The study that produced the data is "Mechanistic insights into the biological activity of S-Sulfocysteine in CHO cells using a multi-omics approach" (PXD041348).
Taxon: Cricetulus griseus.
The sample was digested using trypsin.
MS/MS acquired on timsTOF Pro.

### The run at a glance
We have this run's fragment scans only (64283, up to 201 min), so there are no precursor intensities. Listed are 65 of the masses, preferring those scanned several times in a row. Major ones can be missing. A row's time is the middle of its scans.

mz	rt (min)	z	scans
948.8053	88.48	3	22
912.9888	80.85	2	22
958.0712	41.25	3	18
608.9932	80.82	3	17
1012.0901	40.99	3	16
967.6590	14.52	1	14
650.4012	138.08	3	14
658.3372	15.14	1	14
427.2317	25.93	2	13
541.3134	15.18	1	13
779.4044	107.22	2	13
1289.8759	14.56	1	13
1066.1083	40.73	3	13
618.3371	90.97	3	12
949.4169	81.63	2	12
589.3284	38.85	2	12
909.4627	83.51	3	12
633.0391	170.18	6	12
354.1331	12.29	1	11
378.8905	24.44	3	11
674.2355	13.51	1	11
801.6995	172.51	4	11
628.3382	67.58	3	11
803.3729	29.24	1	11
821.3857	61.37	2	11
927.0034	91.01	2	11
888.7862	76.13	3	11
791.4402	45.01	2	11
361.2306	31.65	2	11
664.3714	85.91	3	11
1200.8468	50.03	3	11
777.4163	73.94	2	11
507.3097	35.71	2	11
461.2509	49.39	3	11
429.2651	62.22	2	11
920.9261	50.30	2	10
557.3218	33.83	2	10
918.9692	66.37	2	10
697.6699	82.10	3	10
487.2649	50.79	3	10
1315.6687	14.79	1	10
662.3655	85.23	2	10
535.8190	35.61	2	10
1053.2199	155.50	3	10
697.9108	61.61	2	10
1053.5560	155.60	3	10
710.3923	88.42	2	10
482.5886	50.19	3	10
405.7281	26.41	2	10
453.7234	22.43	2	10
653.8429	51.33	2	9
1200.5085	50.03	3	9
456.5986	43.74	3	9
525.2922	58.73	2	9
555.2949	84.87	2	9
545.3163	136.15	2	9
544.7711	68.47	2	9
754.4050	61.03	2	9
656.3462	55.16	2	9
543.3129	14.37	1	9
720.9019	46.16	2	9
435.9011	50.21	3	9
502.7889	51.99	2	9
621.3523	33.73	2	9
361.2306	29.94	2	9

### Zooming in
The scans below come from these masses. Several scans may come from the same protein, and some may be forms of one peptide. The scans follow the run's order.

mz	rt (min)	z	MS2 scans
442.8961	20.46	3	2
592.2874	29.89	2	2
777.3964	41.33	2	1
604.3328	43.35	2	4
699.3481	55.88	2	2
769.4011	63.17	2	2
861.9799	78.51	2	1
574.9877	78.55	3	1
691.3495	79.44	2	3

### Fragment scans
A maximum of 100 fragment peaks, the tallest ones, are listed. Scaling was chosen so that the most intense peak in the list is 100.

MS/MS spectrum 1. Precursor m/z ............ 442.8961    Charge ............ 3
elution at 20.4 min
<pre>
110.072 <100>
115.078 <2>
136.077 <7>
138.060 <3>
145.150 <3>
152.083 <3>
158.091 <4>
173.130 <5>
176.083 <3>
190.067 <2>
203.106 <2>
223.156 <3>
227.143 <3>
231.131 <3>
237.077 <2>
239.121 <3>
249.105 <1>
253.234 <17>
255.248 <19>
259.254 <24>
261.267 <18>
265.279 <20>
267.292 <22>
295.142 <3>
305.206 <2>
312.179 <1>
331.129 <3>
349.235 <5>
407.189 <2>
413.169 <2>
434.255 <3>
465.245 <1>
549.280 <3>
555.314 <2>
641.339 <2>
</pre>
Ion assignments: 312.179: y2+ +HR, 641.339: y5+ +SLE, 434.255: b1+ +[TMTpro]-E, 549.280: b2+ +D, 158.091: y1-NH3+, 110.072: immonium H
Best candidate: [TMTpro]-EDHSLEHR
Conf.: 95%
Source protein: Gamma-aminobutyric acid receptor-associated protein-like 2 isoform X1 (Gabarapl2, A0A9J7K788)

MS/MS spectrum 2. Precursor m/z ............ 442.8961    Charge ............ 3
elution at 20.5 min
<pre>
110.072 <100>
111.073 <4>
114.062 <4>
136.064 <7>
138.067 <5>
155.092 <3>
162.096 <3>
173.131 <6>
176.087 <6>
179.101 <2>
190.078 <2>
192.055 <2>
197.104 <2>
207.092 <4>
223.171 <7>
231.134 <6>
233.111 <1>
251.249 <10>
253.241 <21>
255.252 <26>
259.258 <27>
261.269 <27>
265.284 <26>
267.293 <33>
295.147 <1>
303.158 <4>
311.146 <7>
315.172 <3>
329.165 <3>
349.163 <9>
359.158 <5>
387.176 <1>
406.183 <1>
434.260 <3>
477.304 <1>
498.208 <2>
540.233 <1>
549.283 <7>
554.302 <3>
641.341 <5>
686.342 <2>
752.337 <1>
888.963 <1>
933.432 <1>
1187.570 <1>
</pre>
The same precursor as scan 1 and at about the same time. Shared peaks include that scan's b1+, b2+ and y5+.
Ion assignments: 554.302: y4+, 641.341: y5+ +S, 434.260: b1+ +[TMTpro]-E, 549.283: b2+ +D, 686.342: b3+ +H, 295.147: y2-NH3+, 110.072: immonium H
Best candidate: [TMTpro]-EDHSLEHR
Conf.: 98%
Source protein: Gamma-aminobutyric acid receptor-associated protein-like 2 isoform X1 (Gabarapl2, A0A9J7K788)

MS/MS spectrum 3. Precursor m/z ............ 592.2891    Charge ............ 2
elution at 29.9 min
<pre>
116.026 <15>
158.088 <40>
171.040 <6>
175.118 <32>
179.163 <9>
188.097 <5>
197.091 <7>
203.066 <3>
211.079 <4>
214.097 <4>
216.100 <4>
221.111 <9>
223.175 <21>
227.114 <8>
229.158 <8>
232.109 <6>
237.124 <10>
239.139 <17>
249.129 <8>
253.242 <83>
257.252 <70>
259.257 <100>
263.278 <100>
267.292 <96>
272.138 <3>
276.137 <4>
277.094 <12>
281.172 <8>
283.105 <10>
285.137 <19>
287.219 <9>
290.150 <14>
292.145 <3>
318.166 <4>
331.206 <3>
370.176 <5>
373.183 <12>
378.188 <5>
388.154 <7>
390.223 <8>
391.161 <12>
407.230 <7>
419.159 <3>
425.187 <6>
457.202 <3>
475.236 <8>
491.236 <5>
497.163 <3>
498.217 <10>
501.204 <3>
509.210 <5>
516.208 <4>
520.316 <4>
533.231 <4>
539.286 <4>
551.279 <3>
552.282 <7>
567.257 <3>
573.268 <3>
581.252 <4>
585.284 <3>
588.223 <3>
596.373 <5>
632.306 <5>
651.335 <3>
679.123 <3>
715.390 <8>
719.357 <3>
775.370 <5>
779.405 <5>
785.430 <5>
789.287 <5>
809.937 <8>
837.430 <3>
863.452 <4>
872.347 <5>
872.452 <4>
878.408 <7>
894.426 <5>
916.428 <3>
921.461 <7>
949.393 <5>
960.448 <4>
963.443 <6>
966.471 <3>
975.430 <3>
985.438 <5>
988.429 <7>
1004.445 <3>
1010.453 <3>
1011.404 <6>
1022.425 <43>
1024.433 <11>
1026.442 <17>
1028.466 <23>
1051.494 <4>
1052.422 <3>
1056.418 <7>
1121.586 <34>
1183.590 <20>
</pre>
Ion assignments: 175.118: y1+ +R, 290.150: y2+ +D, 533.231: y5+ +GAD, 632.306: y6+ +V, 552.282: b2+ +[TMTpro]-SC[Carbamidomethyl], 651.335: b3+ +V, 779.405: b5+ +GA, 894.426: b6+ +D, 272.138: y2-H2O+, 388.154: y3-NH3+, 516.208: y5-NH3+
Best candidate: [TMTpro]-SC[Carbamidomethyl]VGADDR
Conf.: 50%
Source protein: SPRY domain-containing protein 4 (Spryd4, G3HRN5), if the peptide is right

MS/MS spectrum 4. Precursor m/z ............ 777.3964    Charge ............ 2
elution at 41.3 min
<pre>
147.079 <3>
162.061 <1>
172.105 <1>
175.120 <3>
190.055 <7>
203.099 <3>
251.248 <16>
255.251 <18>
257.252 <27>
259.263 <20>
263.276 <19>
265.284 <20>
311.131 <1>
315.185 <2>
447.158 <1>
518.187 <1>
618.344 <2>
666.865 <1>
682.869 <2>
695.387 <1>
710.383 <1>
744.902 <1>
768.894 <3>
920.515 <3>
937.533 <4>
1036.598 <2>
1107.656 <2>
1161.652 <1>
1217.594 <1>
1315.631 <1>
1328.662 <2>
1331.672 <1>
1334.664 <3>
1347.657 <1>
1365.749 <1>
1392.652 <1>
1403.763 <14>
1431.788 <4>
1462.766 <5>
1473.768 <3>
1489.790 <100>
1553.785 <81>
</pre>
Ion assignments: 175.120: y1+ +R, 937.533: y6+, 1036.598: y7+ +V, 1107.656: y8+ +A, 618.344: y9++ +Q, 682.869: y10++ +E, 190.055: b1+ +[Acetyl]-M[Oxidation], 447.158: b3+ +EQ, 518.187: b4+ +A, 920.515: y6-NH3+, 162.061: a1+, 768.894: precursor-NH3++, 1553.785: precursor+
Best candidate: [Acetyl]-M[Oxidation]EQAVGGESK[TMTpro]R
Conf.: 90%
Source protein: Sterol-4-alpha-carboxylate 3-dehydrogenase, decarboxylating (Nsdhl, A0A8C2M9Y1)

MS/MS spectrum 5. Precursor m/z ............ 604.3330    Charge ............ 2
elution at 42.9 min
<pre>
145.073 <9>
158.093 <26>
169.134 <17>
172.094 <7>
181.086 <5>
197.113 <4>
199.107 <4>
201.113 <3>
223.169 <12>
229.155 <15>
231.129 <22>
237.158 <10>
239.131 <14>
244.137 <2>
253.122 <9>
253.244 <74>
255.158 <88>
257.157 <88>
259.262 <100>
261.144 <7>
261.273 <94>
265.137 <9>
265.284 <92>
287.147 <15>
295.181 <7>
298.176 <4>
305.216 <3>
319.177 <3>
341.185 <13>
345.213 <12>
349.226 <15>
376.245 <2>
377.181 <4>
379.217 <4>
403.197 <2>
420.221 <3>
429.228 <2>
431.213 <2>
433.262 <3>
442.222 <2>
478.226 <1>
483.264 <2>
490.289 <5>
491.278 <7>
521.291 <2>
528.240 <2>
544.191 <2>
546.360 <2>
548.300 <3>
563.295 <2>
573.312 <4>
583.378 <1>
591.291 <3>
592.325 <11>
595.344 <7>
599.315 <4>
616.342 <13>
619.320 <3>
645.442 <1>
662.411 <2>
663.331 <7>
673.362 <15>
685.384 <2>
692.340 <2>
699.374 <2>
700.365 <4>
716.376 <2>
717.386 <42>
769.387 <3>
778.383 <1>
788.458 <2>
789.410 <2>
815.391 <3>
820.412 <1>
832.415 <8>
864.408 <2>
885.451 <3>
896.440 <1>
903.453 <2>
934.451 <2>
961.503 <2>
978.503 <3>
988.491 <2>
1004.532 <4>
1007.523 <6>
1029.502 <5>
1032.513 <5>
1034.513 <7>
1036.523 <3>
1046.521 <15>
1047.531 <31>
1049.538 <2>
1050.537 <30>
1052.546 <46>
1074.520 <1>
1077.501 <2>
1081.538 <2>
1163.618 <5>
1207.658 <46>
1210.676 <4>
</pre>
Ion assignments: 319.177: y3+ +SGR, 420.221: y4+ +T, 616.342: y6+ +PV, 717.386: y7+ +T, 832.415: y8+ +D, 376.245: b1+ +[TMTpro]-A, 491.278: b2+ +D, 592.325: b3+ +T, 788.458: b5+ +PV, 158.093: y1-NH3+, 403.197: y4-NH3+, 599.315: y6-NH3+, 699.374: y7-H2O+, 700.365: y7-NH3+, 815.391: y8-NH3+, 1207.658: precursor+, 305.216: whole tag
Best candidate: [TMTpro]-ADTPVTSGR
Conf.: 55%
Source protein: SPRY domain-containing protein 4 (Spryd4, G3HRN5), if the peptide is right

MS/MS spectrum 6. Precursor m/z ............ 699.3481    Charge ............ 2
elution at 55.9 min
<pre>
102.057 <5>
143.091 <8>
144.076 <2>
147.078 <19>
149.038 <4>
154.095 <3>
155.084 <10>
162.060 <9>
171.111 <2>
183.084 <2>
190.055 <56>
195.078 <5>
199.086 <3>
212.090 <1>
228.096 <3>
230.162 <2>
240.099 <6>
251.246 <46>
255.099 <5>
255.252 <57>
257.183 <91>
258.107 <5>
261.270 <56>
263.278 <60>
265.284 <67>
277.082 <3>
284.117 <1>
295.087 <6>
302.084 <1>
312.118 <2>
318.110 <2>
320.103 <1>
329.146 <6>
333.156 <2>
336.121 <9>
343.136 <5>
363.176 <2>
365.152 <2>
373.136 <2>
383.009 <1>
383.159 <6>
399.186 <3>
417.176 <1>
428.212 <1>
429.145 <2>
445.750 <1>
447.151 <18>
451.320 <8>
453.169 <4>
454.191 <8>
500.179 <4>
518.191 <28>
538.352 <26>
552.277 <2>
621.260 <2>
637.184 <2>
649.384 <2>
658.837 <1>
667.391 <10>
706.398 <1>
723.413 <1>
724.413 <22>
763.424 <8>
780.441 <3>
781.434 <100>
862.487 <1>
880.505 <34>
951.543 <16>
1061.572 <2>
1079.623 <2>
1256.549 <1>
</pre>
Compared with scan 4, this peptide measures about 156.10 Da lighter. Shared peaks include scan 4's b1+, b3+ and b4+. Moved by the same mass: that scan's y6+ to 781.434 (y5+ here), y7+ to 880.505 (y6+ here), y8+ to 951.543 (y7+ here).
Ion assignments: 451.320: y1+ +K[TMTpro], 538.352: y2+ +S, 667.391: y3+ +E, 724.413: y4+ +G, 781.434: y5+ +G, 880.505: y6+ +V, 951.543: y7+ +A, 190.055: b1+ +[Acetyl]-M[Oxidation], 447.151: b3+ +EQ, 518.191: b4+ +A, 649.384: y3-H2O+, 706.398: y4-H2O+, 763.424: y5-H2O+, 862.487: y6-H2O+, 1061.572: y8-H2O+, 255.099: b2-CH4SO+, 383.159: b3-CH4SO+, 429.145: b3-H2O+, 454.191: b4-CH4SO+, 500.179: b4-H2O+, 162.060: a1+, 329.146: EQA internal, 428.212: EQAV internal
Best candidate: [Acetyl]-M[Oxidation]EQAVGGESK[TMTpro]
Conf.: 99%
Source protein: Sterol-4-alpha-carboxylate 3-dehydrogenase, decarboxylating (Nsdhl, A0A8C2M9Y1)

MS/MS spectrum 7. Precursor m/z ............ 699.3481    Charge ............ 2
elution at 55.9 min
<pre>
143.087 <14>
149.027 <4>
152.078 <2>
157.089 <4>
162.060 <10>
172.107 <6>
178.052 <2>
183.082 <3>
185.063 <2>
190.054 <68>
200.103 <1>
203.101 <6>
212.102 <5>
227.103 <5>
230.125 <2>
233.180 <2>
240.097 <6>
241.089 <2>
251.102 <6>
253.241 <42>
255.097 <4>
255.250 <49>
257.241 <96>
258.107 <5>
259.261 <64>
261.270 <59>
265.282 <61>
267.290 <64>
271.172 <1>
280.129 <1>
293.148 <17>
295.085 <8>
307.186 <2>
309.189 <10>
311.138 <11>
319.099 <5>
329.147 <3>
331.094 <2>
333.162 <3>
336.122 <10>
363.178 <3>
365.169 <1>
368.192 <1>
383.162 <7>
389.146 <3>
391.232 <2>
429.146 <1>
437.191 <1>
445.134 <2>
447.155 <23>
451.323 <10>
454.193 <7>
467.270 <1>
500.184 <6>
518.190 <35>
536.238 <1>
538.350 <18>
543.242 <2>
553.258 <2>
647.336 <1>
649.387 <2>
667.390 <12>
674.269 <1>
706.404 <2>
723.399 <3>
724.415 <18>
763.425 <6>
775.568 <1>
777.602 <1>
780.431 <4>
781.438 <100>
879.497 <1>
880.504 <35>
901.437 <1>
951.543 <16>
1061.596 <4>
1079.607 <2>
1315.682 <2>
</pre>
The same precursor as scan 6 and at about the same time. The peaks in common include that scan's b4+, y1+, y2+, y3+, y4+, y5+, y6+ and y7+.
Ion assignments: 451.323: y1+ +K[TMTpro], 538.350: y2+ +S, 667.390: y3+ +E, 724.415: y4+ +G, 781.438: y5+ +G, 880.504: y6+ +V, 951.543: y7+ +A, 1079.607: y8+ +Q, 190.054: b1+ +[Acetyl]-M[Oxidation], 319.099: b2+ +E, 447.155: b3+ +Q, 518.190: b4+ +A, 674.269: b6+ +VG, 649.387: y3-H2O+, 706.404: y4-H2O+, 763.425: y5-H2O+, 467.270: y7-H2O++, 1061.596: y8-H2O+, 255.097: b2-CH4SO+, 429.146: b3-H2O+, 454.193: b4-CH4SO+, 500.184: b4-H2O+, 553.258: b5-CH4SO+, 162.060: a1+, 329.147: EQA internal
Best candidate: [Acetyl]-M[Oxidation]EQAVGGESK[TMTpro]
Conf.: 99%
Source protein: Sterol-4-alpha-carboxylate 3-dehydrogenase, decarboxylating (Nsdhl, A0A8C2M9Y1)

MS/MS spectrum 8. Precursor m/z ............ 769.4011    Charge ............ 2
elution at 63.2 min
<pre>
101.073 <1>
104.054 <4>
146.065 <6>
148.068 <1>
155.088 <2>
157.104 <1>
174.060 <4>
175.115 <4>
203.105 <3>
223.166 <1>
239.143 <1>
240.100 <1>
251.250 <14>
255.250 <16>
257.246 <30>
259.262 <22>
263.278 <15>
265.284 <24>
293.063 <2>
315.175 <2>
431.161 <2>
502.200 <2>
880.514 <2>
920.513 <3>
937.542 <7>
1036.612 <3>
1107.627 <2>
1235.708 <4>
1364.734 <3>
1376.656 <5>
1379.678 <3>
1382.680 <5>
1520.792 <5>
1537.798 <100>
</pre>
Relative to scan 4, this peptide measures about 15.99 Da lighter. Shared peaks include that scan's y6+ and y7+. Moved by the same mass: that scan's b1+ to 174.060, b3+ to 431.161, b4+ to 502.200.
Ion assignments: 880.514: y5+, 937.542: y6+ +G, 1036.612: y7+ +V, 1107.627: y8+ +A, 1235.708: y9+ +Q, 1364.734: y10+ +E, 174.060: b1+ +[Acetyl]-M, 431.161: b3+ +EQ, 502.200: b4+ +A, 920.513: y6-NH3+, 146.065: a1+, 1537.798: precursor+, 104.054: immonium M
Best candidate: [Acetyl]-MEQAVGGESK[TMTpro]R
Conf.: 90%
Source protein: Sterol-4-alpha-carboxylate 3-dehydrogenase, decarboxylating (Nsdhl, A0A8C2M9Y1)

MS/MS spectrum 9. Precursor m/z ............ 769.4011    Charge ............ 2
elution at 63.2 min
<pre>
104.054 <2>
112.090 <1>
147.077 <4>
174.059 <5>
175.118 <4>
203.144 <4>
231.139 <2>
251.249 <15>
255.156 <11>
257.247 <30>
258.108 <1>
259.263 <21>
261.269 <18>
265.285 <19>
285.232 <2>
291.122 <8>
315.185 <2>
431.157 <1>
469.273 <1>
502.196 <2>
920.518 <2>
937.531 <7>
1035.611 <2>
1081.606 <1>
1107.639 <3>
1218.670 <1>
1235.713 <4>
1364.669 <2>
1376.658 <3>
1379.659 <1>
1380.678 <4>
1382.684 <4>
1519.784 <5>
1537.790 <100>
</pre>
Same precursor as scan 8 and at about the same time. The peaks in common include that scan's b1+, b3+, b4+, y6+, y8+ and y9+.
Ion assignments: 175.118: y1+ +R, 937.531: y6+, 469.273: y6++, 1107.639: y8+ +AV, 1235.713: y9+ +Q, 174.059: b1+ +[Acetyl]-M, 431.157: b3+ +EQ, 502.196: b4+ +A, 920.518: y6-NH3+, 1218.670: y9-NH3+, 1537.790: precursor+, 104.054: immonium M
Best candidate: [Acetyl]-MEQAVGGESK[TMTpro]R
Conf.: 90%
Source protein: Sterol-4-alpha-carboxylate 3-dehydrogenase, decarboxylating (Nsdhl, A0A8C2M9Y1)

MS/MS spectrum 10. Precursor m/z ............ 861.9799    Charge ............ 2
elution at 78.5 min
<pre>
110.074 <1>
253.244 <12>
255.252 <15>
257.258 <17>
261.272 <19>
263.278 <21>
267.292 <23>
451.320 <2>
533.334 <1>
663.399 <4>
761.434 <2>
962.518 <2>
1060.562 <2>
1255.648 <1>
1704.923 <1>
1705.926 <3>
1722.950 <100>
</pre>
Ion assignments: 451.320: y1+ +K[TMTpro], 663.399: y3+ +PD, 962.518: y6+ +ANN, 533.334: b2+ +[TMTpro]-EV, 761.434: b4+ +LD, 1060.562: b7+ +ANN, 1722.950: precursor+
Best candidate: [TMTpro]-EVLDANNPDK[TMTpro]
Conf.: 90%
Source protein: Sterol-4-alpha-carboxylate 3-dehydrogenase, decarboxylating (Nsdhl, A0A8C2M9Y1)

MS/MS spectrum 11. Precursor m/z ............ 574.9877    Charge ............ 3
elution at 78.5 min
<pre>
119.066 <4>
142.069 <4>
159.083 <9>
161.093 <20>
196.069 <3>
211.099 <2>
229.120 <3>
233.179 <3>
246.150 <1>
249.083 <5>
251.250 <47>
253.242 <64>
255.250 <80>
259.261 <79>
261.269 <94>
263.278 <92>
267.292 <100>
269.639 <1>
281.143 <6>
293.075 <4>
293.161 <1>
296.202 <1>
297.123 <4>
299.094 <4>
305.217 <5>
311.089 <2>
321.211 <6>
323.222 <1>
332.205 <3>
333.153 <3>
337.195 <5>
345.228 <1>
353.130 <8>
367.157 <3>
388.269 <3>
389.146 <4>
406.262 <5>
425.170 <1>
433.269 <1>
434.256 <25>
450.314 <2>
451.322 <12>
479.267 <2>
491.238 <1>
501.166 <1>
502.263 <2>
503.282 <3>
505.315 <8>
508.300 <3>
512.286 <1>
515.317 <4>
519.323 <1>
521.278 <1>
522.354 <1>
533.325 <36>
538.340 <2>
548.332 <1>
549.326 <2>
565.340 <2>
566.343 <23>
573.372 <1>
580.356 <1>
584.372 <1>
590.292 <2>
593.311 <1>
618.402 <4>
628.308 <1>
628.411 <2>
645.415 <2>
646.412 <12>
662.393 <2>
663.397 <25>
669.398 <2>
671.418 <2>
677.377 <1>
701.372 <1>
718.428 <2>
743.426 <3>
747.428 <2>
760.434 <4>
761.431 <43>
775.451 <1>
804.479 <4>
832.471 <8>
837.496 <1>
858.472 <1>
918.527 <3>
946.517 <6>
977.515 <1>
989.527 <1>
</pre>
The same neutral mass as scan 10, at another charge and at about the same time. Shared peaks include scan 10's b2+, b4+, y1+ and y3+.
Ion assignments: 451.322: y1+ +K[TMTpro], 566.343: y2+ +D, 663.397: y3+ +P, 332.205: y3++, 434.256: b1+ +[TMTpro]-E, 533.325: b2+ +V, 646.412: b3+ +L, 761.431: b4+ +D, 832.471: b5+ +A, 946.517: b6+ +N, 548.332: y2-H2O+, 549.326: y2-NH3+, 515.317: b2-H2O+, 628.411: b3-H2O+, 743.426: b4-H2O+, 406.262: a1+, 804.479: a5+
Best candidate: [TMTpro]-EVLDANNPDK[TMTpro]
Conf.: 99%
Source protein: Sterol-4-alpha-carboxylate 3-dehydrogenase, decarboxylating (Nsdhl, A0A8C2M9Y1)

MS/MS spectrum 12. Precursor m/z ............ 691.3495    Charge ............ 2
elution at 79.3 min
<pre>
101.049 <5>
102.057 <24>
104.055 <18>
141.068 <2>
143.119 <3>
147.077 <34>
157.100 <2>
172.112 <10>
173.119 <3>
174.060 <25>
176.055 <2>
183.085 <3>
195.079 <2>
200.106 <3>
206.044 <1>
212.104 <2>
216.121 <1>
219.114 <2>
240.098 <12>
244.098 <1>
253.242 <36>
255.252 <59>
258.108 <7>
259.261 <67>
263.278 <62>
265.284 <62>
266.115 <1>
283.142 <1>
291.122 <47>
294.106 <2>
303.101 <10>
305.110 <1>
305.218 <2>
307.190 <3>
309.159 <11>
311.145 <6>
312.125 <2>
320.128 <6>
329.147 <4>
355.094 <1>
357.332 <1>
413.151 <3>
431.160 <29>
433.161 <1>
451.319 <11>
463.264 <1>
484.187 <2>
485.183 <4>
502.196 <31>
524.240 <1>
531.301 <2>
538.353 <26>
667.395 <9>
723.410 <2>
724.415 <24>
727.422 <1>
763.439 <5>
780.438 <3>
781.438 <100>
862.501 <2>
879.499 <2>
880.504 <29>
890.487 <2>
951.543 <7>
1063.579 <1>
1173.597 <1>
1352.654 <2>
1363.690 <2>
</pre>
Compared with scan 6, this peptide measures about 16.00 Da lighter. The peaks in common include that scan's y1+, y2+, y3+, y4+, y5+, y6+ and y7+. Shifted by that mass: that scan's b1+ to 174.060, b3+ to 431.160, b4+ to 502.196.
Ion assignments: 451.319: y1+ +K[TMTpro], 538.353: y2+ +S, 667.395: y3+ +E, 724.415: y4+ +G, 781.438: y5+ +G, 880.504: y6+ +V, 951.543: y7+ +A, 174.060: b1+ +[Acetyl]-M, 303.101: b2+ +E, 431.160: b3+ +Q, 502.196: b4+ +A, 862.501: y6-H2O+, 531.301: y8-H2O++, 413.151: b3-H2O+, 484.187: b4-H2O+, 329.147: EQA internal, 104.055: immonium M
Best candidate: [Acetyl]-MEQAVGGESK[TMTpro]
Conf.: 99%
Source protein: Sterol-4-alpha-carboxylate 3-dehydrogenase, decarboxylating (Nsdhl, A0A8C2M9Y1)

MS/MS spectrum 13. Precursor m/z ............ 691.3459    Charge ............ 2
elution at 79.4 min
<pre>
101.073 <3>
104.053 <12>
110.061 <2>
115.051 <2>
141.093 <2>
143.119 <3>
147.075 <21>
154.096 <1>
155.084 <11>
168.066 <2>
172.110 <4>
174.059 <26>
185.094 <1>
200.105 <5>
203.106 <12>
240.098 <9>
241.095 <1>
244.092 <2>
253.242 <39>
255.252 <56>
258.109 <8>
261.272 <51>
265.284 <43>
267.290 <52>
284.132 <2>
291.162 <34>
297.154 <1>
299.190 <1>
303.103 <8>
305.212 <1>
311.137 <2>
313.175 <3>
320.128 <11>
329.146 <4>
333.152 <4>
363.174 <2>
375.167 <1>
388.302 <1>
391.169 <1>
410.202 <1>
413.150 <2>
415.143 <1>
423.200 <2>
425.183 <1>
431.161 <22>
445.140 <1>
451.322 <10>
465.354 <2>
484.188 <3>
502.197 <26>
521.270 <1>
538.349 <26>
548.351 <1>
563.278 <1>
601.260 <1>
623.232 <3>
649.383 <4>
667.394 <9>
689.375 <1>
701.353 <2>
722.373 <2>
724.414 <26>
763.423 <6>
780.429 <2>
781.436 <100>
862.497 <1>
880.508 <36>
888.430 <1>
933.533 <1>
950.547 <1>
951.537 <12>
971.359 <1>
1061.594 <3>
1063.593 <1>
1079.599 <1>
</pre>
Same precursor as scan 12 and at about the same time. The peaks in common include that scan's b4+, y1+, y2+, y3+, y4+, y5+, y6+ and y7+.
Ion assignments: 451.322: y1+ +K[TMTpro], 538.349: y2+ +S, 667.394: y3+ +E, 724.414: y4+ +G, 781.436: y5+ +G, 880.508: y6+ +V, 951.537: y7+ +A, 1079.599: y8+ +Q, 174.059: b1+ +[Acetyl]-M, 303.103: b2+ +E, 431.161: b3+ +Q, 502.197: b4+ +A, 601.260: b5+ +V, 649.383: y3-H2O+, 763.423: y5-H2O+, 862.497: y6-H2O+, 933.533: y7-H2O+, 1061.594: y8-H2O+, 413.150: b3-H2O+, 484.188: b4-H2O+, 115.051: GG internal, 240.098: EQ-H2O internal, 244.092: GGE internal, 258.109: EQ internal, 311.137: EQA-H2O internal, 329.146: EQA internal, 104.053: immonium M, 305.212: whole tag
Best candidate: [Acetyl]-MEQAVGGESK[TMTpro]
Conf.: 90%
Source protein: Sterol-4-alpha-carboxylate 3-dehydrogenase, decarboxylating (Nsdhl, A0A8C2M9Y1)

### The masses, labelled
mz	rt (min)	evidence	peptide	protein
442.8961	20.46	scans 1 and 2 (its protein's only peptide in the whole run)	[TMTpro]-EDHSLEHR	Gabarapl2 (rests on one peptide)
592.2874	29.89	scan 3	[TMTpro]-SC[Carbamidomethyl]VGADDR (only a guess)	Spryd4, if the peptide is right
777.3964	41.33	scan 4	[Acetyl]-M[Oxidation]EQAVGGESK[TMTpro]R	Nsdhl
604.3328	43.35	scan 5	[TMTpro]-ADTPVTSGR (uncertain)	Spryd4, if the peptide is right
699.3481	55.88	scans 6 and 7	[Acetyl]-M[Oxidation]EQAVGGESK[TMTpro]	Nsdhl
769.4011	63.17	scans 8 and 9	[Acetyl]-MEQAVGGESK[TMTpro]R	Nsdhl
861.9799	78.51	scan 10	[TMTpro]-EVLDANNPDK[TMTpro]	Nsdhl
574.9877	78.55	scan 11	[TMTpro]-EVLDANNPDK[TMTpro]	Nsdhl
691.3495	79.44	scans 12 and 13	[Acetyl]-MEQAVGGESK[TMTpro]	Nsdhl

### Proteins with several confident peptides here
- Scans 4, 6, 7, 8, 9, 10, 11, 12 and 13: 3 peptides of Sterol-4-alpha-carboxylate 3-dehydrogenase, decarboxylating (Nsdhl, A0A8C2M9Y1). These scans cover residues 1-11 and 167-176 of its 358 residues.